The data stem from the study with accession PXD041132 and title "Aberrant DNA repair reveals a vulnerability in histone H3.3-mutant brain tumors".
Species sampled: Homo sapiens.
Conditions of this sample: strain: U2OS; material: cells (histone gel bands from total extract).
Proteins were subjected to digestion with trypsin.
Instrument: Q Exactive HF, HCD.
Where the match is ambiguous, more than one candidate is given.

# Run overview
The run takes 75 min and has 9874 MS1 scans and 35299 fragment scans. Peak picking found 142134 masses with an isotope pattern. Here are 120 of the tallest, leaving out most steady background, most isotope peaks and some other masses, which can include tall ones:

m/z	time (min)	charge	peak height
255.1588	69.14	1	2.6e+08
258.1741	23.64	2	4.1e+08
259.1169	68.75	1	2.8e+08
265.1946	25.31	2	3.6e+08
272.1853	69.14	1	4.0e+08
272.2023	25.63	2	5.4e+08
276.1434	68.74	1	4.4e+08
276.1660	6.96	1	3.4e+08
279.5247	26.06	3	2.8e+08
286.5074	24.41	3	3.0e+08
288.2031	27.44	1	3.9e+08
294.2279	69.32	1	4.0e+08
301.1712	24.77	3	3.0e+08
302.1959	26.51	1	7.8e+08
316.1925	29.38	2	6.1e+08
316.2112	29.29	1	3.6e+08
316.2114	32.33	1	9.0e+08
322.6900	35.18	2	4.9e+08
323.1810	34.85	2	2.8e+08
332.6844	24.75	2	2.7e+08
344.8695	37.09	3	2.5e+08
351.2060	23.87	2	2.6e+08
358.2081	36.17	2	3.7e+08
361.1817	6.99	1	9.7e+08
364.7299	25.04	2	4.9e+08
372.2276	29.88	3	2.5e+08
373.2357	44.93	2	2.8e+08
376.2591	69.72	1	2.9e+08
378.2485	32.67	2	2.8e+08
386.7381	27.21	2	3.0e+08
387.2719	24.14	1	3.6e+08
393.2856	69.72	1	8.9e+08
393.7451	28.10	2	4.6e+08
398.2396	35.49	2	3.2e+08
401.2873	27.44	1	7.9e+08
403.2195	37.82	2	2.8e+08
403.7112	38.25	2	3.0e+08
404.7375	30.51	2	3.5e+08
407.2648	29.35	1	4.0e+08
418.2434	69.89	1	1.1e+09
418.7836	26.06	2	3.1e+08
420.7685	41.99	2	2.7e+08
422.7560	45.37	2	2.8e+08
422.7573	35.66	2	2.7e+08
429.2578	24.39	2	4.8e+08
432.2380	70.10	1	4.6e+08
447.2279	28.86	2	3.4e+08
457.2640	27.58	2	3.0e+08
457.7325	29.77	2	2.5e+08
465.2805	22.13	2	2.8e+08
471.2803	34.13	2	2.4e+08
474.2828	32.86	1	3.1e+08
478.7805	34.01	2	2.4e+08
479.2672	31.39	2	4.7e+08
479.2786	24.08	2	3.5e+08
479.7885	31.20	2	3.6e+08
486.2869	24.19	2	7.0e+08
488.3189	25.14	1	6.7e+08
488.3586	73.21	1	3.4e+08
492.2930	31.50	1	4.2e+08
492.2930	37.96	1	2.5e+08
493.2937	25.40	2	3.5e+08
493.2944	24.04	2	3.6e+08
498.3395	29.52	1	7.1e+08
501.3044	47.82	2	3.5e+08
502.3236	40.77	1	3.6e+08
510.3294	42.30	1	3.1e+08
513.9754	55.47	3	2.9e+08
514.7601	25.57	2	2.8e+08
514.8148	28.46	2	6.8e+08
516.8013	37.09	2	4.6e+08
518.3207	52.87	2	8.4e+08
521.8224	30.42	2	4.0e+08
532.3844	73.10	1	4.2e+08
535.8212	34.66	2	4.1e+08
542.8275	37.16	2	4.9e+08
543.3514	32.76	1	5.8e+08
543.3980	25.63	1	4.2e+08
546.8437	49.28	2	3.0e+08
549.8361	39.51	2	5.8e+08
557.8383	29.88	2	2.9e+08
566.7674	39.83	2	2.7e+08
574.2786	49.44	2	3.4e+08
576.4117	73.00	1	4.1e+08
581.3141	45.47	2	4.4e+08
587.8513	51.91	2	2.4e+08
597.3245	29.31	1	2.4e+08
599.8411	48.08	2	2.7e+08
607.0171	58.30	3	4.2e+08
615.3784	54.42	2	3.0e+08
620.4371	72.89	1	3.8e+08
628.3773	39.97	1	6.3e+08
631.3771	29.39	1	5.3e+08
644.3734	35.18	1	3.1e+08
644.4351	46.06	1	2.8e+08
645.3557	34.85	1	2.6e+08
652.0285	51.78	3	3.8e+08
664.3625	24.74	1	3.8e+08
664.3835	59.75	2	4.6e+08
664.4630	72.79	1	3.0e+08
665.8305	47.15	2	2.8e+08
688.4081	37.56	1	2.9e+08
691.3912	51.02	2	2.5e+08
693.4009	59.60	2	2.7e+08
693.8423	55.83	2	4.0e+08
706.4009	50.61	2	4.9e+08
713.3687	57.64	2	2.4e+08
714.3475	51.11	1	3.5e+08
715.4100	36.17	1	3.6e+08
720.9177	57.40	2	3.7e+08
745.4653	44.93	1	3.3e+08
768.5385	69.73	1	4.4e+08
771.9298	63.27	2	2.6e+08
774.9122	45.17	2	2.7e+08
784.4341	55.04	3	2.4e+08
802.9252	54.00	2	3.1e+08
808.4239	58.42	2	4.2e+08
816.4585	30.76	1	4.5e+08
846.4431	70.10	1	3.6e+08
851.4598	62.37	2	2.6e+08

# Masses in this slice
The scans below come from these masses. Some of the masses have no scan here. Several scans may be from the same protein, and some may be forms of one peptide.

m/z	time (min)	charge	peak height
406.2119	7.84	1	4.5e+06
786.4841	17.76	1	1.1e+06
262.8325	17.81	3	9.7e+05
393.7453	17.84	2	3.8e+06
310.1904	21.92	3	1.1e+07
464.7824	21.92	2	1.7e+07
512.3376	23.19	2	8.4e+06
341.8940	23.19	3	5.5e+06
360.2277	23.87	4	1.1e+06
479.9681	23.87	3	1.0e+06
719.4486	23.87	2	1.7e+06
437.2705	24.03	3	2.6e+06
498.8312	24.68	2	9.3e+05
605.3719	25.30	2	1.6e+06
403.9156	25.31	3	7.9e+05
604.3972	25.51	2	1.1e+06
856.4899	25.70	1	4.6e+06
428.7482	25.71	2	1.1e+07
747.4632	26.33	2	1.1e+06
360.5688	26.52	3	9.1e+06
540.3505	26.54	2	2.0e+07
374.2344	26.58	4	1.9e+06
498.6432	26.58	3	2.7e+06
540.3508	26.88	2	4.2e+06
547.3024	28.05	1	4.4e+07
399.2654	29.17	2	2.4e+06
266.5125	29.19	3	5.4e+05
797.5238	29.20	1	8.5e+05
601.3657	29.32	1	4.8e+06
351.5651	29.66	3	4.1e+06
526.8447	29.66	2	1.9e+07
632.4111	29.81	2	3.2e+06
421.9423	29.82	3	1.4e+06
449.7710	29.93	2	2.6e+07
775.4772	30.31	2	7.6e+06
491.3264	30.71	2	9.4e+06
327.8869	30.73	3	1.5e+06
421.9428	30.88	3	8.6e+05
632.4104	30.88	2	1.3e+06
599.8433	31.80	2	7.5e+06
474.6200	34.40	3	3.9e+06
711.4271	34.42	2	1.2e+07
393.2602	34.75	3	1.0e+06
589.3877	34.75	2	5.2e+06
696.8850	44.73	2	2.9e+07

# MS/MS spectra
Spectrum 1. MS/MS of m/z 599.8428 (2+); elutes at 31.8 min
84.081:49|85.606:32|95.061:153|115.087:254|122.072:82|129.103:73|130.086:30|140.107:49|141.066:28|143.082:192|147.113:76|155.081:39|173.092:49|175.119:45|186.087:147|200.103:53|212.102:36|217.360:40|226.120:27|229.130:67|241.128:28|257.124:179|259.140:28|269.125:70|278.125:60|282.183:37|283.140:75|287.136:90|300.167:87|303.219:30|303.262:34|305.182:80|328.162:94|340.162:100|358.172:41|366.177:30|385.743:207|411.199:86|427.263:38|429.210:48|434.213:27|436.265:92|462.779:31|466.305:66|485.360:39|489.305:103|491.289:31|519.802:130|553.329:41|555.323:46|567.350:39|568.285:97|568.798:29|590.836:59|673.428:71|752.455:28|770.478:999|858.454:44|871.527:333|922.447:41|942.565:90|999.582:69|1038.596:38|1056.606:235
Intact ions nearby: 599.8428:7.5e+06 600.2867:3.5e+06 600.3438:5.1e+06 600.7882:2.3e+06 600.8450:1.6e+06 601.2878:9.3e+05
Sequence: AAGGATPK(+56.03)K(+56.03)SAK
Probability: 90%
Interpreted peaks: 770.478 = y6 | 871.527 = y7 | 115.087 = a2 | 1056.606 = y10 | 385.743 = y6 2+ | 143.082 = b2 | 257.124 = b4 | 186.087 = AGG internal | 519.802 = y10-H2O 2+ | 489.305 = y4 | 328.162 = b5 | 436.265 = y7 2+ | 287.136 = GGAT internal | 942.565 = y8 | 300.167 = a5 | 411.199 = b6-H2O | 305.182 = y3 | 147.113 = y1 | 129.103 = y1-H2O | 673.428 = y5 | 999.582 = y9 | 229.130 = a4 | 466.305 = PK(+56.03)K(+56.03) internal | 590.836 = precursor-H2O 2+ | 200.103 = b3 | 84.081 = K-NH3 immonium | 173.092 = AT internal | 429.210 = b6 | 555.323 = y11-H2O 2+ | 567.350 = TPK(+56.03)K(+56.03) internal | 155.081 = AT-H2O internal | 427.263 = y7-H2O 2+ | 1038.596 = y10-H2O | 282.183 = PK(+56.03) internal | 462.779 = y8-H2O 2+ | 491.289 = y9-H2O 2+ | 130.086 = y1-NH3

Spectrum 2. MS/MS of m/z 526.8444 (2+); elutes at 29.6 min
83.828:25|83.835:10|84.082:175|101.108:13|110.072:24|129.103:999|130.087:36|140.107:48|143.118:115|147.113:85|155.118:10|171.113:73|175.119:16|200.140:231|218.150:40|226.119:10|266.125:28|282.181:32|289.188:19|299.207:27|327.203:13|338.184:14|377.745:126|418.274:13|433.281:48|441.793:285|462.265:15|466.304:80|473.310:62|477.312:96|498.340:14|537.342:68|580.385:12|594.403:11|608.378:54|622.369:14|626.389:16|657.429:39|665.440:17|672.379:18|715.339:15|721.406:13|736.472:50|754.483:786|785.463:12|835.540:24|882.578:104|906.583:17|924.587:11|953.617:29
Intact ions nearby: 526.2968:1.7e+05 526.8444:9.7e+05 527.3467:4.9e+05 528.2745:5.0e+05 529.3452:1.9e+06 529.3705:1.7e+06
Sequence: VAKPK(+56.03)K(+56.03)AAK
Probability: 90%
Interpreted peaks: 129.103 = y1-H2O | 754.483 = y6 | 441.793 = y7 2+ | 200.140 = y2-H2O | 84.082 = K-NH3 immonium | 377.745 = y6 2+ | 143.118 = a2 | 882.578 = y7 | 477.312 = y8 2+ | 147.113 = y1 | 466.304 = PK(+56.03)K(+56.03) internal | 171.113 = b2 | 537.342 = PK(+56.03)K(+56.03)A internal | 473.310 = y4 | 608.378 = PK(+56.03)K(+56.03)AA internal | 433.281 = y7-NH3 2+ | 218.150 = y2 | 657.429 = y5 | 130.087 = y1-NH3 | 282.181 = b3-NH3 | 953.617 = y8 | 299.207 = b3 | 835.540 = b7 | 289.188 = y3 | 906.583 = b8 | 327.203 = K(+56.03)AA internal | 418.274 = b7 2+ | 101.108 = K immonium | 580.385 = b5

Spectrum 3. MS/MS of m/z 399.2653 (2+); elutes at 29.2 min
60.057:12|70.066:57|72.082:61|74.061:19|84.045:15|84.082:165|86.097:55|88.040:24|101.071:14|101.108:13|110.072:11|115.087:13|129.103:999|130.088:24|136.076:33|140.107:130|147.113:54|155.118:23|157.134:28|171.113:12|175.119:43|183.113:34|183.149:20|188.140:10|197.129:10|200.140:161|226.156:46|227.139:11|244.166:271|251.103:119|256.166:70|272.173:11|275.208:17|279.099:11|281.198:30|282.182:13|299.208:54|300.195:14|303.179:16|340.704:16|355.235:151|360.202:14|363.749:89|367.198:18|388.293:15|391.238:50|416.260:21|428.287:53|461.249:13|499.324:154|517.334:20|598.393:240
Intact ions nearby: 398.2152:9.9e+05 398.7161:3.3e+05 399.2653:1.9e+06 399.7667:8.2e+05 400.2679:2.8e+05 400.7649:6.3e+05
Sequence: AKVAK(+56.03)PK
Probability: 90%
Interpreted peaks: 129.103 = y1-H2O | 244.166 = y2 | 598.393 = y5 | 84.082 = K-NH3 immonium | 200.140 = b2 | 499.324 = y4 | 355.235 = y6-NH3 2+ | 363.749 = y6 2+ | 256.166 = AK(+56.03) internal | 72.082 = V immonium | 70.066 = P immonium | 147.113 = y1 | 299.208 = b3 | 428.287 = y3 | 226.156 = y2-H2O | 183.113 = b2-NH3 | 281.198 = b3-H2O | 130.088 = y1-NH3 | 101.108 = K immonium | 282.182 = b3-NH3 | 171.113 = VA internal | 227.139 = y2-NH3

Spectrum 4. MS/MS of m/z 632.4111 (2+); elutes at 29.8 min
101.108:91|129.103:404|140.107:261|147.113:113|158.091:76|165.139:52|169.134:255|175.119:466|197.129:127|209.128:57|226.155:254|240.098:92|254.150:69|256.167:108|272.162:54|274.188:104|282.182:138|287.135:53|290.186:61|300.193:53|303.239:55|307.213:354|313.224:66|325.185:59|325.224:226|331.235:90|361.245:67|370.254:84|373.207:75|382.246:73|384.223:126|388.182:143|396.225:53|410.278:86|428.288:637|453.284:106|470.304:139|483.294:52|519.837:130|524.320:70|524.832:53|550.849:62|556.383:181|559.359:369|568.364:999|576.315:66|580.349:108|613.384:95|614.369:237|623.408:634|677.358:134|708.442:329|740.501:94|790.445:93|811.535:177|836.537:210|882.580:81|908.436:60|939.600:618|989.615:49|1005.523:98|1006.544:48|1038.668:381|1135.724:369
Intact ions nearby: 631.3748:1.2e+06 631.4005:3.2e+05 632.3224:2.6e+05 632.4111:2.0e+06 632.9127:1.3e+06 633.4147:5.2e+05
Sequence: KPVGAAK(+56.03)KPK(+56.03)K
Probability: 90%
Interpreted peaks: 568.364 = y10 2+ | 428.288 = y3 | 623.408 = precursor-H2O 2+ | 939.600 = y8 | 129.103 = y1-H2O | 1038.668 = y9 | 559.359 = b10 2+ | 1135.724 = y10 | 307.213 = b3-H2O | 708.442 = b7 | 169.134 = PV-CO internal | 226.155 = b2 | 325.224 = b3 | 836.537 = b8 | 556.383 = y4 | 811.535 = y6 | 470.304 = y8 2+ | 282.182 = PK(+56.03) internal | 519.837 = y9 2+ | 197.129 = PV internal | 384.223 = GAAK(+56.03) internal | 147.113 = y1 | 580.349 = PVGAAK(+56.03) internal | 256.167 = AK(+56.03) internal | 453.284 = b5 | 740.501 = y5 | 101.108 = a1 | 331.235 = y2 | 410.278 = y3-H2O | 882.580 = y7 | 382.246 = b4 | 524.320 = b6 | 254.150 = b6-NH3 2+ | 313.224 = y2-H2O | 550.849 = b10-NH3 2+ | 325.185 = PVGA internal | 209.128 = b2-NH3 | 396.225 = PVGAA internal

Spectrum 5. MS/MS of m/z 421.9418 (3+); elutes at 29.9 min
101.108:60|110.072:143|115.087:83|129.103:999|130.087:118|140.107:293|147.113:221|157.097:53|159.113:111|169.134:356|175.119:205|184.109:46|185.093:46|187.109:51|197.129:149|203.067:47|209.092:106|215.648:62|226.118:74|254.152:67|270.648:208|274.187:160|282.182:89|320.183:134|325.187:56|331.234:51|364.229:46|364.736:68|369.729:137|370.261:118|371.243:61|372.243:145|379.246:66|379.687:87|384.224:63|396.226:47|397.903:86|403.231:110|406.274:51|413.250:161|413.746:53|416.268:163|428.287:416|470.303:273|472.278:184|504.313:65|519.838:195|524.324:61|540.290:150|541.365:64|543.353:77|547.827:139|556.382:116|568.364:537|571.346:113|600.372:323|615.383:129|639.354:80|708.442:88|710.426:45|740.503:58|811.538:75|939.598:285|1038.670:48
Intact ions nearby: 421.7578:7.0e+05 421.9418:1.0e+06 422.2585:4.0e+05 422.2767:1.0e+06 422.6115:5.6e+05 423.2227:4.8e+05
Same neutral mass as scan 4, at another charge and at about the same time. The peaks in common include that scan's y4, y5, y6, y8, y8 2+, y9, y9 2+ and y10 2+.
Sequence: KPVGAAK(+56.03)KPK(+56.03)K
Probability: 90%
Interpreted peaks: 129.103 = y1-H2O | 568.364 = y10 2+ | 428.287 = y3 | 939.598 = y8 | 470.303 = y8 2+ | 147.113 = y1 | 519.838 = y9 2+ | 416.268 = precursor-NH3 3+ | 130.087 = y1-NH3 | 556.382 = y4 | 708.442 = b7 | 811.538 = y6 | 254.152 = b6-NH3 2+ | 379.246 = y10 3+ | 384.224 = GAAK(+56.03) internal | 524.324 = b6 | 101.108 = a1 | 740.503 = y5 | 325.187 = PVGA internal | 406.274 = y6 2+ | 331.234 = y2 | 1038.670 = y9 | 396.226 = PVGAA internal

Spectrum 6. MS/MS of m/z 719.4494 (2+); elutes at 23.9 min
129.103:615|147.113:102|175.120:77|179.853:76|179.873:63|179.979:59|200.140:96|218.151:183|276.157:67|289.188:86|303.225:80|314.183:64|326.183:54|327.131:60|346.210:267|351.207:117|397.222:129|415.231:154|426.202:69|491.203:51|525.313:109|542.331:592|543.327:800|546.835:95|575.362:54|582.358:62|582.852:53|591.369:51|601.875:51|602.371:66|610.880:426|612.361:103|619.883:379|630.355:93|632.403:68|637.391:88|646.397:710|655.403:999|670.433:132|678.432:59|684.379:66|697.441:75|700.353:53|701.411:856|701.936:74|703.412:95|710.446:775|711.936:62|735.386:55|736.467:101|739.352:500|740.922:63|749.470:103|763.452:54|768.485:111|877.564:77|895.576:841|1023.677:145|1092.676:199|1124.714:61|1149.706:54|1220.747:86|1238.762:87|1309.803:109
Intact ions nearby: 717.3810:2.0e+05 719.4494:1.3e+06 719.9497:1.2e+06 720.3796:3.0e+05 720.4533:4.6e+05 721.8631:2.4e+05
Sequence: KAGGTKPKKPVGAAK
Probability: 99%
Interpreted peaks: 655.403 = y14 2+ | 895.576 = y9 | 543.327 = b6 | 710.446 = precursor-H2O 2+ | 646.397 = b14 2+ | 129.103 = y1-H2O | 542.331 = y6 | 610.880 = b13 2+ | 619.883 = y13 2+ | 346.210 = y4 | 218.151 = y2 | 415.231 = b5 | 1023.677 = y10 | 670.433 = y7 | 397.222 = b5-H2O | 1309.803 = y14 | 525.313 = b6-H2O | 147.113 = y1 | 200.140 = b2 | 637.391 = b14-H2O 2+ | 1238.762 = y13 | 1220.747 = b13 | 289.188 = y3 | 602.371 = b13-NH3 2+ | 314.183 = b4 | 1124.714 = y11 | 1149.706 = b12 | 575.362 = b12 2+ | 601.875 = b13-H2O 2+ | 591.369 = y12 2+

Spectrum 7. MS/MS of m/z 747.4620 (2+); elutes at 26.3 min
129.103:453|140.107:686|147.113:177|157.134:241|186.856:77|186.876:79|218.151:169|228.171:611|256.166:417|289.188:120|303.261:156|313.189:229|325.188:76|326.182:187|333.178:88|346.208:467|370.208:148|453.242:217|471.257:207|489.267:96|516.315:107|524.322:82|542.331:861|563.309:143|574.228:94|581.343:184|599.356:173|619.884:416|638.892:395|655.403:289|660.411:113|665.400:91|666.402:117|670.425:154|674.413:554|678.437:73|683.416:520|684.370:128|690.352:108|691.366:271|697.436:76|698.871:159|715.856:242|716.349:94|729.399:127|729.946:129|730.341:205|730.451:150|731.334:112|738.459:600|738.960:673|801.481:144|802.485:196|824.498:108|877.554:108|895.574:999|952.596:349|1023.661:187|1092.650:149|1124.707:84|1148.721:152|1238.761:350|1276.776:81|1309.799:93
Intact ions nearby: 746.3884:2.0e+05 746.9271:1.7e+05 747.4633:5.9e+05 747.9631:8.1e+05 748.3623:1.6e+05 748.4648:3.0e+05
Relative to scan 6, this peptide measures about 56.03 Da heavier. Recurring here: that scan's y6, y7, y9, y10, y13, y13 2+, y14 and y14 2+. Moved by the same mass: that scan's b2 to 256.166, b4 to 370.208, b5 to 471.257, b6 to 599.356, b13 to 1276.776.
Sequence: K(+56.03)AGGTKPKKPVGAAK
Probability: 75%
Runners-up: (+56.03)-KAGGTKPKKPVGAAK (15%)
Interpreted peaks for the leading candidate: 895.574 = y9 | 542.331 = y6 | 738.960 = precursor-H2O 2+ 13C | 228.171 = a2 | 738.459 = precursor-H2O 2+ | 674.413 = b14 2+ | 346.208 = y4 | 129.103 = y1-H2O | 256.166 = b2 | 619.884 = y13 2+ | 638.892 = b13 2+ | 1238.761 = y13 | 952.596 = b9 | 655.403 = y14 2+ | 157.134 = a1 | 313.189 = b3 | 453.242 = b5-H2O | 471.257 = b5 | 1023.661 = y10 | 581.343 = b6-H2O | 147.113 = y1 | 599.356 = b6 | 218.151 = y2 | 670.425 = y7 | 1148.721 = b11 | 370.208 = b4 | 289.188 = y3 | 824.498 = b8 | 1309.799 = y14 | 665.400 = b14-H2O 2+ | 1276.776 = b13 | 325.188 = PVGA internal

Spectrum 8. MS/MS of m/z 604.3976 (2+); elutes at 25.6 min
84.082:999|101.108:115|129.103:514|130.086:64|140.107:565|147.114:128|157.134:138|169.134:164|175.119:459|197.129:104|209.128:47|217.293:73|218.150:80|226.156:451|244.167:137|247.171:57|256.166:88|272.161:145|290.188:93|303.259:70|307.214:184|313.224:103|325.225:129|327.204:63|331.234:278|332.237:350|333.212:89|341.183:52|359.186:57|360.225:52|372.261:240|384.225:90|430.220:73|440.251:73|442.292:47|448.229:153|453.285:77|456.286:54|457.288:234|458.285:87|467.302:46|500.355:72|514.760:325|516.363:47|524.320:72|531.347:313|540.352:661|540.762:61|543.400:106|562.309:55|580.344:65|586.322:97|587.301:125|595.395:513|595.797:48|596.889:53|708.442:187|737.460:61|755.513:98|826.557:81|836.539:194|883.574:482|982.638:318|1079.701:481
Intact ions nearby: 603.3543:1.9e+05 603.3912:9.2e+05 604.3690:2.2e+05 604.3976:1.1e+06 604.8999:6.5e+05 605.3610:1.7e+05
Relative to scan 5, this peptide measures about 56.02 Da lighter. Shared peaks include that scan's b6, b7 and y1. Shifted by that mass, divided by the ion's charge: that scan's y3 to 372.261, y4 to 500.355, y6 to 755.513, y8 to 883.574, y8 2+ to 442.292.
Sequence: KPVGAAK(+56.03)KPKK
Probability: 90%
Interpreted peaks: 84.082 = K-NH3 immonium | 540.352 = y10 2+ | 129.103 = y1-H2O | 595.395 = precursor-H2O 2+ | 883.574 = y8 | 1079.701 = y10 | 226.156 = b2 | 982.638 = y9 | 531.347 = b10 2+ | 372.261 = y3 | 836.539 = b8 | 708.442 = b7 | 307.214 = b3-H2O | 169.134 = PV-CO internal | 325.225 = b3 | 147.114 = y1 | 101.108 = a1 | 197.129 = PV internal | 313.224 = K(+56.03)K internal | 755.513 = y6 | 384.225 = GAAK(+56.03) internal | 256.166 = AK(+56.03) internal | 826.557 = y7 | 453.285 = b5 | 524.320 = b6 | 500.355 = y4 | 580.344 = PVGAAK(+56.03) internal | 130.086 = y1-NH3 | 327.204 = AAK(+56.03) internal | 442.292 = y8 2+ | 209.128 = b2-NH3 | 467.302 = b9 2+

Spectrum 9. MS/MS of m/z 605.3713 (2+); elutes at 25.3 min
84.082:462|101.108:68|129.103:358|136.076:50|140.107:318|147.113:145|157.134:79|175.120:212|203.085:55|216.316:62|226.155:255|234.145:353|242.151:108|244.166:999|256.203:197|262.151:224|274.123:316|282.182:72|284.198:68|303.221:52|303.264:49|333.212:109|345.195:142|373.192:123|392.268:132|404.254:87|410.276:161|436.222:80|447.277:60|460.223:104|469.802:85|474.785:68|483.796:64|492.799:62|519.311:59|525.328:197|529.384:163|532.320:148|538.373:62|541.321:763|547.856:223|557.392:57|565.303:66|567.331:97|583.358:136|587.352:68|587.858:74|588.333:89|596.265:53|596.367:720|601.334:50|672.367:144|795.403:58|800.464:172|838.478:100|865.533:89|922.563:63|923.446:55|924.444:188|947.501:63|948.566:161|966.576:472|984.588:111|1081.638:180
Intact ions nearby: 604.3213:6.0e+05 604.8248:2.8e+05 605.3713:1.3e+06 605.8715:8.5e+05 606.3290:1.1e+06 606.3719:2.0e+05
Sequence: KPK(+56.03)KAAGGATPK
Probability: 90%
Interpreted peaks: 244.166 = y2 | 541.321 = y11 2+ | 596.367 = precursor-H2O 2+ | 966.576 = b10 | 84.082 = K-NH3 immonium | 129.103 = y1-H2O | 226.155 = b2 | 1081.638 = y11 | 800.464 = y9 | 948.566 = b10-H2O | 410.276 = b3 | 532.320 = b11 2+ | 147.113 = y1 | 672.367 = y8 | 392.268 = b3-H2O | 984.588 = y10 | 865.533 = b9 | 282.182 = PK(+56.03) internal | 474.785 = b10-H2O 2+ | 101.108 = a1 | 483.796 = b10 2+ | 538.373 = b4 | 492.799 = y10 2+ | 601.334 = y7

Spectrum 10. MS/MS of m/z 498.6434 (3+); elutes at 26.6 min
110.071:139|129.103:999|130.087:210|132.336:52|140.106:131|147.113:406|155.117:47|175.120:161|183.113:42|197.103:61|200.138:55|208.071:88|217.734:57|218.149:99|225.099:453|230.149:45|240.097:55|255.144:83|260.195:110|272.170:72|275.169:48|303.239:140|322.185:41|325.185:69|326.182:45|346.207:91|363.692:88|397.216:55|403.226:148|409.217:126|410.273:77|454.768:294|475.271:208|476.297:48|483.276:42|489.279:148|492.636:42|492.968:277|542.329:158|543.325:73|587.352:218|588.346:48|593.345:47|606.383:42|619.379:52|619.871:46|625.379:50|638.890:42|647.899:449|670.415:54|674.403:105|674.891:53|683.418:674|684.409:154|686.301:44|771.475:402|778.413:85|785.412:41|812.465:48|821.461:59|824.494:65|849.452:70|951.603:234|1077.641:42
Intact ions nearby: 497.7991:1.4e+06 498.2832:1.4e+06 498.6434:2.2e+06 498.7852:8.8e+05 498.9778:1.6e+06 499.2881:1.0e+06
Compared with scan 6, the neutral mass is about 56.02 Da heavier. Shared peaks include that scan's b2, b6, y1, y2, y4 and y6. Shifted by that mass, divided by the ion's charge: scan 6's b13 2+ to 638.890, b14 2+ to 674.403, y9 to 951.603, y12 2+ to 619.379, y13 2+ to 647.899.
Sequence: KAGGTKPK(+56.03)KPVGAAK
Probability: 85%
Interpreted peaks: 129.103 = y1-H2O | 683.418 = y14 2+ | 647.899 = y13 2+ | 147.113 = y1 | 492.968 = precursor-NH3 3+ | 951.603 = y9 | 130.087 = y1-NH3 | 542.329 = y6 | 674.403 = b14 2+ | 218.149 = y2 | 346.207 = y4 | 410.273 = KPK(+56.03) internal | 543.325 = b6 | 272.170 = b6 2+ | 325.185 = PVGA internal | 824.494 = b8 | 200.138 = b2 | 397.216 = b5-H2O | 670.415 = y7 | 674.891 = y14-NH3 2+ | 619.379 = y12 2+ | 476.297 = y9 2+ | 492.636 = precursor-H2O 3+ | 183.113 = b2-NH3 | 638.890 = b13 2+

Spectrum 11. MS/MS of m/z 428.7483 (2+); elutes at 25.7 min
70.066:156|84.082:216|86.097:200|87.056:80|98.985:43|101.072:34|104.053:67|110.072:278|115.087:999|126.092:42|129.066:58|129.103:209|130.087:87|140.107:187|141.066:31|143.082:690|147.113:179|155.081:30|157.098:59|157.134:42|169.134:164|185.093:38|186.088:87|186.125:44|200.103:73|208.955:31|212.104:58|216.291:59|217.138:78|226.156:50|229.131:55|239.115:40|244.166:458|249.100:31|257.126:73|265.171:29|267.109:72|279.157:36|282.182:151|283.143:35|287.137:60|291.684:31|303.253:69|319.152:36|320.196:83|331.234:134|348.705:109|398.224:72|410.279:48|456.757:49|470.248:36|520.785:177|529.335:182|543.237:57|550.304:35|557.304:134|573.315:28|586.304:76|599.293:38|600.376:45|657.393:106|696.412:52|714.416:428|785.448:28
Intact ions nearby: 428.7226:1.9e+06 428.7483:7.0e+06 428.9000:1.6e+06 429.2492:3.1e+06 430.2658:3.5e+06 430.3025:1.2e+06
Compared with scan 1, this peptide measures about 342.19 Da lighter. Recurring here: scan 1's b2, b3, b4 and y1. Moved by the same mass, divided by the ion's charge: scan 1's y5 to 331.234 (y2 here), y7 to 529.335 (y4 here), y7 2+ to 265.171 (y4 2+ here), y8 to 600.376 (y5 here), y9 to 657.393 (y6 here).
Sequence: AAGGATPK(+56.03)K
Probability: 90%
Interpreted peaks: 115.087 = a2 | 143.082 = b2 | 714.416 = y7 | 84.082 = K-NH3 immonium | 129.103 = y1-H2O | 529.335 = y4 | 147.113 = y1 | 70.066 = P immonium | 282.182 = PK(+56.03) internal | 331.234 = y2 | 348.705 = y7-H2O 2+ | 657.393 = y6 | 130.087 = y1-NH3 | 186.088 = AGG internal | 320.196 = y6-H2O 2+ | 257.126 = b4 | 200.103 = b3 | 287.137 = GGAT internal | 129.066 = AG internal | 229.131 = a4 | 696.412 = y7-H2O | 410.279 = y3-H2O | 600.376 = y5 | 239.115 = b4-H2O | 101.072 = AG-CO internal | 291.684 = y5-H2O 2+ | 265.171 = y4 2+ | 785.448 = y8

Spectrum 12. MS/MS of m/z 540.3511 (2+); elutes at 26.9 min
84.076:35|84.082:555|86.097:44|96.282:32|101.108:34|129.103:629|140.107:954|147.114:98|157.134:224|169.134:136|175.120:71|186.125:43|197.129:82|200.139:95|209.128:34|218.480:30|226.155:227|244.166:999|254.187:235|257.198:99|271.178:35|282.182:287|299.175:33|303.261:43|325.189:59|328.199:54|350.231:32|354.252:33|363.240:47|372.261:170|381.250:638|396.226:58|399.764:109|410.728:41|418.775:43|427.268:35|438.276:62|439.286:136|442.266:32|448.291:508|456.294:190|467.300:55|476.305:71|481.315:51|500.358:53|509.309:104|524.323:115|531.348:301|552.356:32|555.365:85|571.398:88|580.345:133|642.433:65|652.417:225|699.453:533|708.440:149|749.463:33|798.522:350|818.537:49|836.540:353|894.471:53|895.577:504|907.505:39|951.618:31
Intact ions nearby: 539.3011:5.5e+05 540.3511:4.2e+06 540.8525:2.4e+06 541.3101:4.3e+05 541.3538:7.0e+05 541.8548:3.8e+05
Relative to scan 8, this peptide measures about 128.09 Da lighter. The peaks in common include that scan's b7, b8, b9 2+ and y1. Shifted by that mass: that scan's y3 to 244.166 (y2 here), y4 to 372.261 (y3 here).
Sequence: K(+56.03)PVGAAKKPK
Probability: 80%
Runners-up: (+56.03)-KPVGAAKKPK (10%)
Interpreted peaks for the leading candidate: 244.166 = y2 | 381.250 = b3 | 129.103 = y1-H2O | 84.082 = K-NH3 immonium | 699.453 = y7 | 448.291 = y9 2+ | 895.577 = y9 | 836.540 = b8 | 798.522 = y8 | 531.348 = precursor-H2O 2+ | 282.182 = b2 | 254.187 = a2 | 226.155 = y2-H2O | 157.134 = a1 | 372.261 = y3 | 708.440 = b7 | 169.134 = PV-CO internal | 580.345 = b6 | 524.323 = PVGAAK internal | 399.764 = y8 2+ | 509.309 = b5 | 257.198 = KK internal | 147.114 = y1 | 200.139 = AK internal | 571.398 = y5 | 197.129 = PV internal | 642.433 = y6 | 438.276 = b4 | 325.189 = PVGA internal | 396.226 = PVGAA internal | 467.300 = b9 2+ | 328.199 = GAAK internal | 500.358 = y4 | 481.315 = a5 | 818.537 = b8-H2O | 363.240 = b3-H2O | 418.775 = b8 2+ | 271.178 = AAK internal | 101.108 = K immonium | 299.175 = VGAA internal | 354.252 = y3-H2O | 552.356 = a6 | 350.231 = y7 2+

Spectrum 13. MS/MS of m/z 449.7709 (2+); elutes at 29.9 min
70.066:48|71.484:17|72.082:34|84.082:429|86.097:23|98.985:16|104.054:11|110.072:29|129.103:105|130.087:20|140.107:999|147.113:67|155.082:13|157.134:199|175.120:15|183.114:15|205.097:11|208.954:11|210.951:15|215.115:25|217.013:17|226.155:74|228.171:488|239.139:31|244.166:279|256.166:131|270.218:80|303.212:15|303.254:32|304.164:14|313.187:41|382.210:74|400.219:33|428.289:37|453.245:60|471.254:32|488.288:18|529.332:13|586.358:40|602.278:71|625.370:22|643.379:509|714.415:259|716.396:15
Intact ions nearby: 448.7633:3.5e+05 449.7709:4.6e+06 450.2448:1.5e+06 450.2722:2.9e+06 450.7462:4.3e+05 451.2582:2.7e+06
Sequence: K(+56.03)AGGTK(+56.03)PK
Probability: 85%
Interpreted peaks: 643.379 = y6 | 228.171 = a2 | 84.082 = K-NH3 immonium | 244.166 = y2 | 714.415 = y7 | 157.134 = a1 | 256.166 = b2 | 129.103 = y1-H2O | 226.155 = y2-H2O | 147.113 = y1 | 453.245 = b5-H2O | 70.066 = P immonium | 313.187 = b3 | 586.358 = y5 | 428.289 = y3 | 400.219 = GGTK(+56.03) internal | 471.254 = b5 | 239.139 = b2-NH3 | 625.370 = y6-H2O | 130.087 = y1-NH3 | 529.332 = y4

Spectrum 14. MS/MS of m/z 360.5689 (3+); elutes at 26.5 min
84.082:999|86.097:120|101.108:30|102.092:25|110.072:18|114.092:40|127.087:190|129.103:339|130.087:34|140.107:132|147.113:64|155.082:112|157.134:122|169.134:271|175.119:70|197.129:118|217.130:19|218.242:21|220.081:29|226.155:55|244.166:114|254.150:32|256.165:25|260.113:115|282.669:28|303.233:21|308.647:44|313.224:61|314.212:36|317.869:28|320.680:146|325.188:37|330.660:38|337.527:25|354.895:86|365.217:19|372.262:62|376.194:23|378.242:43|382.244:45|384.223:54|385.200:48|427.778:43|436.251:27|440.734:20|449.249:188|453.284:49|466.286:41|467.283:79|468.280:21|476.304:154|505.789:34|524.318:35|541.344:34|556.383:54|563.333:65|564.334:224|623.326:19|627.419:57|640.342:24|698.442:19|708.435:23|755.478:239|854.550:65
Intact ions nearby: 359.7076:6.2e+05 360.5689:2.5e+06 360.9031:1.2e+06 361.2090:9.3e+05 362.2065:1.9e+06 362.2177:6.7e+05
Compared with scan 8, this peptide measures about 128.10 Da lighter. The peaks in common include that scan's b2, b5, b6, b7 and y1. Moved by the same mass, divided by the ion's charge: scan 8's y3 to 244.166 (y2 here), y4 to 372.262 (y3 here), y6 to 627.419 (y5 here), y8 to 755.478 (y7 here), y8 2+ to 378.242 (y7 2+ here).
Sequence: KPVGAAK(+56.03)KPK
Probability: 90%
Interpreted peaks: 84.082 = K-NH3 immonium | 129.103 = y1-H2O | 755.478 = y7 | 476.304 = y9 2+ | 244.166 = y2 | 354.895 = precursor-NH3 3+ | 854.550 = y8 | 147.113 = y1 | 372.262 = y3 | 627.419 = y5 | 226.155 = b2 | 556.383 = y4 | 384.223 = GAAK(+56.03) internal | 453.284 = b5 | 382.244 = b4 | 378.242 = y7 2+ | 427.778 = y8 2+ | 325.188 = PVGA internal | 314.212 = y5 2+ | 524.318 = b6 | 130.087 = y1-NH3 | 254.150 = b6-NH3 2+ | 101.108 = a1 | 317.869 = y9 3+ | 436.251 = b5-NH3 | 708.435 = b7 | 365.217 = b4-NH3

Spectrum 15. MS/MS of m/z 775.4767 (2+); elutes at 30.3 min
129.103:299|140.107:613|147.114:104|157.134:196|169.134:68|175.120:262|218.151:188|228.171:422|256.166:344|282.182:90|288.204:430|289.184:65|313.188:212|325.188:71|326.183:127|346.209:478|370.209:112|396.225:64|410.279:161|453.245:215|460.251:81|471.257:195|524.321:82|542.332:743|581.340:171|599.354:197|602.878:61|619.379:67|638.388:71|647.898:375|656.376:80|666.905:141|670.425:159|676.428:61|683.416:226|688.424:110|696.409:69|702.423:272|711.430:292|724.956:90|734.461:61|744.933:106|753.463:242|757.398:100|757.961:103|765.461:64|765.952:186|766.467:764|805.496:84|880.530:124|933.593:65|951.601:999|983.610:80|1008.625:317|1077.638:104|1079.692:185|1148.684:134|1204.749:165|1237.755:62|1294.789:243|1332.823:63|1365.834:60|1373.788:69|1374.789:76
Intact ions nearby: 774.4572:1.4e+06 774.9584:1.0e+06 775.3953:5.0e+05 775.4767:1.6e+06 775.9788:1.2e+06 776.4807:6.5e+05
Against scan 10, the neutral mass is about 56.03 Da heavier. The peaks in common include that scan's y2, y4, y6, y7, y9, y12 2+, y13 2+ and y14 2+. Shifted by that mass, divided by the ion's charge: that scan's b2 to 256.166, b6 to 599.354, b8 to 880.530, b13 2+ to 666.905, b14 2+ to 702.423.
Sequence: K(+56.03)AGGTKPK(+56.03)KPVGAAK
Probability: 75%
Runners-up: (+56.03)-KAGGTKPK(+56.03)KPVGAAK (15%)
Interpreted peaks for the leading candidate: 951.601 = y9 | 766.467 = precursor-H2O 2+ | 542.332 = y6 | 346.209 = y4 | 228.171 = a2 | 647.898 = y13 2+ | 256.166 = b2 | 1008.625 = b9 | 129.103 = y1-H2O | 702.423 = b14 2+ | 1294.789 = y13 | 683.416 = y14 2+ | 453.245 = b5-H2O | 313.188 = b3 | 599.354 = b6 | 157.134 = a1 | 471.257 = b5 | 218.151 = y2 | 1079.692 = y10 | 581.340 = b6-H2O | 1204.749 = b11 | 410.279 = KPK(+56.03) internal | 670.425 = y7 | 666.905 = b13 2+ | 880.530 = b8 | 370.209 = b4 | 147.114 = y1 | 282.182 = PK(+56.03) internal | 325.188 = PVGA internal | 696.409 = b7 | 619.379 = y12 2+ | 289.184 = y3 | 396.225 = PVGAA internal | 1237.755 = y12 | 602.878 = b11 2+ | 1365.834 = y14

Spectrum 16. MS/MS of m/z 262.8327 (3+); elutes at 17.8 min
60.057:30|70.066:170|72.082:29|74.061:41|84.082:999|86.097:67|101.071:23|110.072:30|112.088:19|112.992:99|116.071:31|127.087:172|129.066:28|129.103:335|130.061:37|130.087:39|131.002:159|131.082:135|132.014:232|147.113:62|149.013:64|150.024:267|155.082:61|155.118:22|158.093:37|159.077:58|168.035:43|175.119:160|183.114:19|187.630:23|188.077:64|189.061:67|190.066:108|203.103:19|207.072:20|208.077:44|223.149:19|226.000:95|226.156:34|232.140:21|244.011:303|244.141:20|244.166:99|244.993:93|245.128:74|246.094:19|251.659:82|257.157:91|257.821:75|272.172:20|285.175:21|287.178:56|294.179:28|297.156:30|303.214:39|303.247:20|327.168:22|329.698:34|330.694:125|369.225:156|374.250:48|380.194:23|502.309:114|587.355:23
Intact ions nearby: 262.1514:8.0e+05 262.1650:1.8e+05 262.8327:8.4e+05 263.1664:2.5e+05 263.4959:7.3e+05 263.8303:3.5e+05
Compared with scan 6, the neutral mass is about 651.41 Da lighter. Shared peaks include scan 6's y1. Shifted by that mass, divided by the ion's charge: that scan's y9 to 244.166 (y2 here), y13 to 587.355 (y6 here), y13 2+ to 294.179 (y6 2+ here), y14 2+ to 329.698 (y7 2+ here).
Sequence: KAGGTKPK
Probability: 90%
Interpreted peaks: 84.082 = K-NH3 immonium | 129.103 = y1-H2O | 70.066 = P immonium | 244.166 = y2 | 257.157 = b3 | 147.113 = y1 | 74.061 = y1 2+ | 130.087 = y1-NH3 | 329.698 = y7 2+ | 226.156 = y2-H2O | 297.156 = b4-NH3 | 294.179 = y6 2+ | 587.355 = y6 | 285.175 = y6-H2O 2+ | 183.114 = b2-NH3

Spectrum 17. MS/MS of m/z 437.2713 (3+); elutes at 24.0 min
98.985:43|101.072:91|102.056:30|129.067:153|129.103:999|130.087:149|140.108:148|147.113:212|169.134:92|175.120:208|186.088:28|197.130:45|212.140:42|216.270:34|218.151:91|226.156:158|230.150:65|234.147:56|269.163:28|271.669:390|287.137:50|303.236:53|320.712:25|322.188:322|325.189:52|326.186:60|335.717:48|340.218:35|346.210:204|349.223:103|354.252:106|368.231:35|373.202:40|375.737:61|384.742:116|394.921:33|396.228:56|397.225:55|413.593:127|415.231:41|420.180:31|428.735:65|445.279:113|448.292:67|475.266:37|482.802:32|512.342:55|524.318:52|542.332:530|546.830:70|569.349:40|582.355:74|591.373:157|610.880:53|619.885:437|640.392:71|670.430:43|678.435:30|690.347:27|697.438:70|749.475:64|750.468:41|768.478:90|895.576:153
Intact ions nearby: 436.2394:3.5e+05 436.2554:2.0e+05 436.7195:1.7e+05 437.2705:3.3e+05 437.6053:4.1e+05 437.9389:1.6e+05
Relative to scan 6, this peptide measures about 128.09 Da lighter. Shared peaks include scan 6's y1, y2, y4, y6, y7, y9, y12 2+ and y13 2+. Moved by the same mass, divided by the ion's charge: scan 6's b4 to 186.088 (b3 here), b5 to 287.137 (b4 here), b6 to 415.231 (b5 here), b13 2+ to 546.830 (b12 2+ here), b14 2+ to 582.355 (b13 2+ here).
Sequence: AGGTKPKKPVGAAK
Probability: 99%
Interpreted peaks: 129.103 = y1-H2O | 542.332 = y6 | 619.885 = y13 2+ | 271.669 = y6 2+ | 147.113 = y1 | 346.210 = y4 | 226.156 = KP internal | 591.373 = y12 2+ | 895.576 = y9 | 129.067 = b2 | 130.087 = y1-NH3 | 413.593 = y13 3+ | 384.742 = b8 2+ | 445.279 = y5 | 354.252 = KPK internal | 169.134 = PV-CO internal | 218.151 = y2 | 101.072 = a2 | 768.478 = b8 | 582.355 = b13 2+ | 546.830 = b12 2+ | 448.292 = y9 2+ | 230.150 = TK internal | 375.737 = b8-H2O 2+ | 396.228 = PVGAA internal | 397.225 = b5-H2O | 512.342 = y10 2+ | 610.880 = y13-H2O 2+ | 325.189 = PVGA internal | 287.137 = b4 | 335.717 = y7 2+ | 197.130 = PV internal | 670.430 = y7 | 212.140 = TK-H2O internal | 415.231 = b5 | 750.468 = b8-H2O | 482.802 = b10 2+ | 186.088 = b3

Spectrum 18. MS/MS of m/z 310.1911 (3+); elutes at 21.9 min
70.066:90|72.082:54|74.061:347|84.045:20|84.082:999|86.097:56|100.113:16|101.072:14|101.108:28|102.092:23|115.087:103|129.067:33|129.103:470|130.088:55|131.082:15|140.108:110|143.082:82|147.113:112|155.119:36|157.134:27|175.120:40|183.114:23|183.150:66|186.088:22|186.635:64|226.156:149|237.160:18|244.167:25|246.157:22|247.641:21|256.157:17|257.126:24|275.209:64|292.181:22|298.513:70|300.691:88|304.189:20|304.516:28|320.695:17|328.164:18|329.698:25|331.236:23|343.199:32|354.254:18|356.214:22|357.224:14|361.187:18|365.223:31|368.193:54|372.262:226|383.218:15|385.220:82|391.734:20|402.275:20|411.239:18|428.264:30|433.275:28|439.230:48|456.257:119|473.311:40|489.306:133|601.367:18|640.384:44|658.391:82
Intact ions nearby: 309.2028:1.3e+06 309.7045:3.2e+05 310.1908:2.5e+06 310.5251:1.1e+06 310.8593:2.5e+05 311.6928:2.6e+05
Sequence: KAAGGATPKK
Probability: 99%
Interpreted peaks: 84.082 = K-NH3 immonium | 129.103 = y1-H2O | 74.061 = y1 2+ | 372.262 = y3 | 456.257 = b6 | 147.113 = y1 | 70.066 = P immonium | 658.391 = y7 | 385.220 = b5 | 186.635 = y3 2+ | 275.209 = y2 | 130.088 = y1-NH3 | 368.193 = b5-NH3 | 439.230 = b6-NH3 | 640.384 = y7-H2O | 473.311 = y4 | 365.223 = y8 2+ | 428.264 = a6 | 304.516 = precursor-NH3 3+ | 101.108 = a1 | 329.698 = y7 2+ | 257.126 = AAGG internal | 183.114 = b2-NH3 | 356.214 = y8-H2O 2+ | 186.088 = AGG internal | 292.181 = y6-H2O 2+ | 391.734 = b9 2+ | 304.189 = precursor-H2O 3+ | 354.254 = y3-H2O | 237.160 = y4 2+ | 601.367 = y6 | 320.695 = y7-H2O 2+ | 383.218 = b9-NH3 2+ | 357.224 = a5

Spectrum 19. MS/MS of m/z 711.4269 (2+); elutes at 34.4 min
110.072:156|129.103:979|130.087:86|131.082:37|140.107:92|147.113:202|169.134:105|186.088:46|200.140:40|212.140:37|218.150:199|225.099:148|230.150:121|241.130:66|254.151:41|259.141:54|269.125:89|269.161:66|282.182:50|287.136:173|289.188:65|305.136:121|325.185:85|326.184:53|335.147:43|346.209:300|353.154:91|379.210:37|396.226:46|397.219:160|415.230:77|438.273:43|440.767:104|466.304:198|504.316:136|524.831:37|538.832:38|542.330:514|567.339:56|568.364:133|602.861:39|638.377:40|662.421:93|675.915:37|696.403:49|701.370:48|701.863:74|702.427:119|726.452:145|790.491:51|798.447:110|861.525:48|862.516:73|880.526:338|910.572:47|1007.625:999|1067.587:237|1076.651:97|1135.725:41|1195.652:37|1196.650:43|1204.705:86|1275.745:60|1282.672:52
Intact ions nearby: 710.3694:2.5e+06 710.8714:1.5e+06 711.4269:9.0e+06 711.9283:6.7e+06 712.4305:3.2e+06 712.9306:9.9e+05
Relative to scan 10, the neutral mass is about 72.07 Da lighter. Recurring here: that scan's y1, y2, y4 and y6. Moved by the same mass, divided by the ion's charge: that scan's b13 2+ to 602.861 (b12 2+ here), b14 2+ to 638.377 (b13 2+ here).
Sequence: AGGTKPK(+56.03)K(+56.03)PVGAAK
Probability: 90%
Interpreted peaks: 1007.625 = y9 | 129.103 = y1-H2O | 542.330 = y6 | 880.526 = b8 | 346.209 = y4 | 147.113 = y1 | 218.150 = y2 | 466.304 = PK(+56.03)K(+56.03) internal | 287.136 = b4 | 397.219 = b5-H2O | 726.452 = y7 | 504.316 = y9 2+ | 568.364 = y10 2+ | 230.150 = TK internal | 702.427 = precursor-H2O 2+ | 440.767 = b8 2+ | 1076.651 = b10 | 662.421 = PK(+56.03)K(+56.03)PV internal | 269.125 = b4-H2O | 1204.705 = b12 | 130.087 = y1-NH3 | 325.185 = PVGA internal | 415.230 = b5 | 862.516 = b8-H2O | 289.188 = y3 | 1275.745 = b13 | 567.339 = b11 2+ | 259.141 = a4 | 282.182 = PK(+56.03) internal | 696.403 = b7 | 910.572 = y8 | 396.226 = PVGAA internal | 186.088 = b3 | 438.273 = K(+56.03)PVG internal | 254.151 = PVG internal | 1135.725 = y10 | 638.377 = b13 2+ | 200.140 = y2-H2O | 602.861 = b12 2+ | 538.832 = b10 2+ | 675.915 = y13 2+ | 212.140 = TK-H2O internal

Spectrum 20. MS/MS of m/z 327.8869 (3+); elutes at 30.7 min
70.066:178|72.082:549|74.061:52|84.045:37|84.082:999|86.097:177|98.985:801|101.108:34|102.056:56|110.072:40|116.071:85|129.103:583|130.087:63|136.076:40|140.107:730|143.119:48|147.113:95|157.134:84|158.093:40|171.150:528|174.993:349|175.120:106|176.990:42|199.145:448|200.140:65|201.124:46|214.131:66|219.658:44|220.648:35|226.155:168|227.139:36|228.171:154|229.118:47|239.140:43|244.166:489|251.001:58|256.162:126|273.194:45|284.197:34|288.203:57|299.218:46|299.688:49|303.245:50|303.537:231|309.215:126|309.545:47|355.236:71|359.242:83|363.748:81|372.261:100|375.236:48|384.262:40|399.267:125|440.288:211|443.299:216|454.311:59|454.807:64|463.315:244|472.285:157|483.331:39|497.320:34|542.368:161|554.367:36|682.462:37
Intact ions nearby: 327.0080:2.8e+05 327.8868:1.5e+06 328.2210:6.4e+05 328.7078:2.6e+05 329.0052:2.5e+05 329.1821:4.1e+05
Relative to scan 3, this peptide measures about 184.12 Da heavier. Shared peaks include that scan's y1, y2 and y6 2+.
Sequence: K(+56.03)AK(+56.03)VAKPK
Probability: 85%
Runners-up: (+56.03)-KAK(+56.03)VAKPK (5%)
Interpreted peaks for the leading candidate: 84.082 = K-NH3 immonium | 129.103 = y1-H2O | 72.082 = V immonium | 244.166 = y2 | 443.299 = y4 | 440.288 = b3 | 70.066 = P immonium | 226.155 = y2-H2O | 542.368 = y5 | 228.171 = a2 | 399.267 = y7 2+ | 372.261 = y3 | 147.113 = y1 | 157.134 = a1 | 363.748 = y6 2+ | 355.236 = y3-NH3 | 130.087 = y1-NH3 | 74.061 = y1 2+ | 239.140 = b2-NH3 | 483.331 = K(+56.03)VAK internal | 227.139 = y2-NH3 | 220.648 = b3 2+ | 101.108 = K immonium

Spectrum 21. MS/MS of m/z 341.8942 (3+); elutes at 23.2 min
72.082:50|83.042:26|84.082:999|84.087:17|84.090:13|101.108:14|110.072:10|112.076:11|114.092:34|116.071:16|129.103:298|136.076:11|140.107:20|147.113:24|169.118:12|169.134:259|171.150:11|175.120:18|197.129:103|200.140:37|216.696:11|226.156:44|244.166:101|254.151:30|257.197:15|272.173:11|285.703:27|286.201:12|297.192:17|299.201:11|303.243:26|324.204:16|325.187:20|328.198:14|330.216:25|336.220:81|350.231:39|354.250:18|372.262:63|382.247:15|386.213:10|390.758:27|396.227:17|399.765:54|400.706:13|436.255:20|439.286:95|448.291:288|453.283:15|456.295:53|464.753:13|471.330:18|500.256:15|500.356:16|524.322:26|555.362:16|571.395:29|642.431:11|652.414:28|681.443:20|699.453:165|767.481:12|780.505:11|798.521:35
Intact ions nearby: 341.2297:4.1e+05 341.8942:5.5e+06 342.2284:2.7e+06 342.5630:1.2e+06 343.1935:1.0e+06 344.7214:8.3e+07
Relative to scan 14, the neutral mass is about 56.02 Da lighter. Shared peaks include that scan's b2, b4, b5, b6, y1, y2 and y3. Shifted by that mass, divided by the ion's charge: scan 14's b7 to 652.414, y4 to 500.356, y5 to 571.395, y5 2+ to 286.201, y7 to 699.453.
Sequence: KPVGAAKKPK
Probability: 99%
Interpreted peaks: 84.082 = K-NH3 immonium | 129.103 = y1-H2O | 448.291 = y9 2+ | 699.453 = y7 | 244.166 = y2 | 439.286 = b9 2+ | 336.220 = precursor-NH3 3+ | 372.262 = y3 | 399.765 = y8 2+ | 72.082 = V immonium | 226.156 = b2 | 350.231 = y7 2+ | 798.521 = y8 | 254.151 = b6-NH3 2+ | 571.395 = y5 | 652.414 = b7 | 390.758 = b8 2+ | 524.322 = b6 | 147.113 = y1 | 436.255 = b5-NH3 | 325.187 = PVGA internal | 354.250 = y3-H2O | 396.227 = PVGAA internal | 500.356 = y4 | 453.283 = b5 | 382.247 = b4 | 328.198 = GAAK internal | 101.108 = a1 | 286.201 = y5 2+ | 642.431 = y6 | 780.505 = b8

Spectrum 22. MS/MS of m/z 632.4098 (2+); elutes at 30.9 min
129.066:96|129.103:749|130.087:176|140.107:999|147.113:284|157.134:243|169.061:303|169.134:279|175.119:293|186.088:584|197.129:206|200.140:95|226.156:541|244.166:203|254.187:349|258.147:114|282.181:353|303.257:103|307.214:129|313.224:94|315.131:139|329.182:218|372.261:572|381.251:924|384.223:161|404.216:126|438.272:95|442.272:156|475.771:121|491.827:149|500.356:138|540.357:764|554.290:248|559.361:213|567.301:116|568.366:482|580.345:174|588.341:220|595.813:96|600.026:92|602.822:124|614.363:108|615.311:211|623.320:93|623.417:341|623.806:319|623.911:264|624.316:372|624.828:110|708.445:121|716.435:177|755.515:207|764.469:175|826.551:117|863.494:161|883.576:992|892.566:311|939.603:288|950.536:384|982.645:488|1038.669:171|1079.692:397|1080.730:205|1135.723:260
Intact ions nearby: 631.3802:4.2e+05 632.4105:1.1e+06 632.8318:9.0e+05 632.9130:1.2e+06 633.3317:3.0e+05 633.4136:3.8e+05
Compared with scan 8, this peptide measures about 56.02 Da heavier. The peaks in common include that scan's y3, y4, y6, y7, y8, y9, y10 and y10 2+. Shifted by that mass: that scan's b2 to 282.181, b3 to 381.251, b6 to 580.345, b7 to 764.469, b8 to 892.566.
Sequence: K(+56.03)PVGAAK(+56.03)KPKK
Probability: 85%
Interpreted peaks: 883.576 = y8 | 381.251 = b3 | 540.357 = y10 2+ | 129.103 = y1-H2O | 372.261 = y3 | 226.156 = KP internal | 982.645 = y9 | 1079.692 = y10 | 282.181 = b2 | 254.187 = a2 | 892.566 = b8 | 147.113 = y1 | 169.134 = PV-CO internal | 157.134 = a1 | 559.361 = b10 2+ | 755.515 = y6 | 197.129 = PV internal | 130.087 = y1-NH3 | 764.469 = b7 | 580.345 = b6 | 384.223 = GAAK(+56.03) internal | 491.827 = y9 2+ | 500.356 = y4 | 826.551 = y7 | 129.066 = GA internal | 438.272 = b4 | 313.224 = K(+56.03)K internal

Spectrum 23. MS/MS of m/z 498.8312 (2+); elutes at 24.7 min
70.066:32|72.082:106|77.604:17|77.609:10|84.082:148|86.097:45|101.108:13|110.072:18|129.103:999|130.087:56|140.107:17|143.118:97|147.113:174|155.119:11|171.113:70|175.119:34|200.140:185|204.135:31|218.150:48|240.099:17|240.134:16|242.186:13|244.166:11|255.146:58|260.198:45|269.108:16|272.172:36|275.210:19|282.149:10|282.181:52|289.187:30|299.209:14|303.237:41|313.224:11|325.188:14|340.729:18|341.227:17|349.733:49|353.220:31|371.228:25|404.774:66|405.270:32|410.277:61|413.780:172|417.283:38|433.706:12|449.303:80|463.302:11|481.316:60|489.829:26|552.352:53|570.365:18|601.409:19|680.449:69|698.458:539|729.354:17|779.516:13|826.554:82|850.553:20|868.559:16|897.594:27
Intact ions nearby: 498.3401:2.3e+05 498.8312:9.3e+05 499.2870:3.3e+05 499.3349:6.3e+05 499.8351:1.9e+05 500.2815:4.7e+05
Compared with scan 2, the neutral mass is about 56.03 Da lighter. The peaks in common include scan 2's b2, b3, y1, y2 and y3. Moved by the same mass: that scan's b7 to 779.516, b8 to 850.553, y4 to 417.283, y5 to 601.409, y6 to 698.458.
Sequence: VAKPK(+56.03)KAAK
Probability: 85%
Runners-up: VAKPKK(+56.03)AAK (5%)
Interpreted peaks for the leading candidate: 129.103 = y1-H2O | 698.458 = y6 | 200.140 = y2-H2O | 147.113 = y1 | 413.780 = y7 2+ | 84.082 = K-NH3 immonium | 72.082 = V immonium | 143.118 = a2 | 826.554 = y7 | 449.303 = y8 2+ | 171.113 = b2 | 410.277 = KPK(+56.03) internal | 481.316 = AKPK(+56.03) internal | 130.087 = y1-NH3 | 552.352 = PK(+56.03)KAA internal | 282.181 = b3-NH3 | 349.733 = y6 2+ | 218.150 = y2 | 417.283 = y4 | 405.270 = y7-NH3 2+ | 70.066 = P immonium | 289.187 = y3 | 897.594 = y8 | 489.829 = precursor-H2O 2+ | 850.553 = b8 | 601.409 = y5 | 299.209 = b3 | 101.108 = K immonium | 779.516 = b7 | 313.224 = K(+56.03)K internal

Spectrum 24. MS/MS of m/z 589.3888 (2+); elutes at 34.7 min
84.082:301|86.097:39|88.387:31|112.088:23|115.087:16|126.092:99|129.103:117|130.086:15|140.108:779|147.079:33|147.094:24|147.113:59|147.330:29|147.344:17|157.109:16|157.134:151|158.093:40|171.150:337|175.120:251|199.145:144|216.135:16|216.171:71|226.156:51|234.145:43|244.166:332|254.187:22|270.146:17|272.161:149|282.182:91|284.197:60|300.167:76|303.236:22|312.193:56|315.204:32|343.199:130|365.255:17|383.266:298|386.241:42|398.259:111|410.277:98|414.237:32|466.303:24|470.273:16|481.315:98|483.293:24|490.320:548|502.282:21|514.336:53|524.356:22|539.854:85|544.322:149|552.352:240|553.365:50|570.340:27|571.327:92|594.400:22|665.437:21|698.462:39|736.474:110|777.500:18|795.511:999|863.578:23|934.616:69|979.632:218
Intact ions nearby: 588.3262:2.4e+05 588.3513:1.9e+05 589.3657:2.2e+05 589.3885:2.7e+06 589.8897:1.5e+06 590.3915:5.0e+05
Sequence: VVK(+56.03)PK(+56.03)KAAPK
Probability: 90%
Interpreted peaks: 795.511 = y7 | 490.320 = y8 2+ | 171.150 = a2 | 244.166 = y2 | 84.082 = K-NH3 immonium | 383.266 = b3 | 552.352 = PK(+56.03)KAA internal | 979.632 = y8 | 199.145 = b2 | 129.103 = y1-H2O | 398.259 = y7 2+ | 410.277 = PK(+56.03)K internal | 481.315 = PK(+56.03)KA internal | 282.182 = K(+56.03)P internal | 539.854 = y9 2+ | 934.616 = b8 | 284.197 = VK(+56.03) internal | 147.113 = y1 | 514.336 = y5 | 226.156 = y2-H2O | 386.241 = y4 | 698.462 = y6 | 315.204 = y3 | 466.303 = K(+56.03)PK(+56.03) internal | 863.578 = b7 | 594.400 = K(+56.03)PK(+56.03)K internal | 254.187 = K(+56.03)P-CO internal | 365.255 = b3-H2O | 130.086 = y1-NH3

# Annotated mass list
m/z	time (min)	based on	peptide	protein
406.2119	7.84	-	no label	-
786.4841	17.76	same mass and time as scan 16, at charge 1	KAGGTKPK	H1-2
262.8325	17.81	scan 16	KAGGTKPK	H1-2
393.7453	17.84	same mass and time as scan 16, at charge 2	KAGGTKPK	H1-2
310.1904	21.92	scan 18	KAAGGATPKK	H1-2
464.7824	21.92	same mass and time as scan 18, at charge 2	KAAGGATPKK	H1-2
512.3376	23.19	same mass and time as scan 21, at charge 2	KPVGAAKKPK	H1-2
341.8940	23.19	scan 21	KPVGAAKKPK	H1-2
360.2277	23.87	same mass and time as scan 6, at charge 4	KAGGTKPKKPVGAAK	H1-2
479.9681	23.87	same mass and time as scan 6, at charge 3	KAGGTKPKKPVGAAK	H1-2
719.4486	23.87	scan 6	KAGGTKPKKPVGAAK	H1-2
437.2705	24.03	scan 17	AGGTKPKKPVGAAK	H1-2
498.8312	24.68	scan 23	VAKPK(+56.03)KAAK (site uncertain)	H1-2
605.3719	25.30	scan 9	KPK(+56.03)KAAGGATPK	H1-2
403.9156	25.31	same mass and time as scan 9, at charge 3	KPK(+56.03)KAAGGATPK	H1-2
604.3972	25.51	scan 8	KPVGAAK(+56.03)KPKK	H1-2
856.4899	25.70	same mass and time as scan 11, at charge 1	AAGGATPK(+56.03)K	H1-2
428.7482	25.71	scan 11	AAGGATPK(+56.03)K	H1-2
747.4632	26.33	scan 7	K(+56.03)AGGTKPKKPVGAAK (site uncertain)	H1-2
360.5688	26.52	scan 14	KPVGAAK(+56.03)KPK	H1-2
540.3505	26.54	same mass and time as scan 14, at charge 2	KPVGAAK(+56.03)KPK	H1-2
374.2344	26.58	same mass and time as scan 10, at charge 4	KAGGTKPK(+56.03)KPVGAAK	H1-2
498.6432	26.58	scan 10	KAGGTKPK(+56.03)KPVGAAK	H1-2
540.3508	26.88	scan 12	K(+56.03)PVGAAKKPK (site uncertain)	H1-2
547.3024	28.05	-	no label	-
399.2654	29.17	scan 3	AKVAK(+56.03)PK	H1-2
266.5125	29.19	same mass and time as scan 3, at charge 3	AKVAK(+56.03)PK	H1-2
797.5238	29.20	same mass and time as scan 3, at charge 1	AKVAK(+56.03)PK	H1-2
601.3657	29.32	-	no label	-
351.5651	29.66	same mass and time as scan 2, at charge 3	VAKPK(+56.03)K(+56.03)AAK	H1-2
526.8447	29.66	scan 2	VAKPK(+56.03)K(+56.03)AAK	H1-2
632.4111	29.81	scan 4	KPVGAAK(+56.03)KPK(+56.03)K	H1-2
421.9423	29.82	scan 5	KPVGAAK(+56.03)KPK(+56.03)K	H1-2
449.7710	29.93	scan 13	K(+56.03)AGGTK(+56.03)PK	H1-2
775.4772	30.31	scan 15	K(+56.03)AGGTKPK(+56.03)KPVGAAK (site uncertain)	H1-2
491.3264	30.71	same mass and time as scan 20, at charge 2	K(+56.03)AK(+56.03)VAKPK (site uncertain)	H1-2
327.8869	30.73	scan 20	K(+56.03)AK(+56.03)VAKPK (site uncertain)	H1-2
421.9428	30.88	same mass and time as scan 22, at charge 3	K(+56.03)PVGAAK(+56.03)KPKK	H1-2
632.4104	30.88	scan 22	K(+56.03)PVGAAK(+56.03)KPKK	H1-2
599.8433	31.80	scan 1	AAGGATPK(+56.03)K(+56.03)SAK	H1-2
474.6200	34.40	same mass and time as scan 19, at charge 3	AGGTKPK(+56.03)K(+56.03)PVGAAK	H1-2
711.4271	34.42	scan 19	AGGTKPK(+56.03)K(+56.03)PVGAAK	H1-2
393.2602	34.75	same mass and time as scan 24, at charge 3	VVK(+56.03)PK(+56.03)KAAPK	H1-2
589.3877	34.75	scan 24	VVK(+56.03)PK(+56.03)KAAPK	H1-2
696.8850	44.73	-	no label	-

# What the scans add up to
- Scans 1, 2, 3, 4, 5, 6, 7, 8, 9, 10, 11, 12, 13, 14, 15, 16, 17, 18, 19, 20, 21, 22, 23 and 24: 13 peptides of Histone H1.2 (H1-2, P16403). These scans cover residues 122-152, 176-187 and 202-211 of its 213 residues.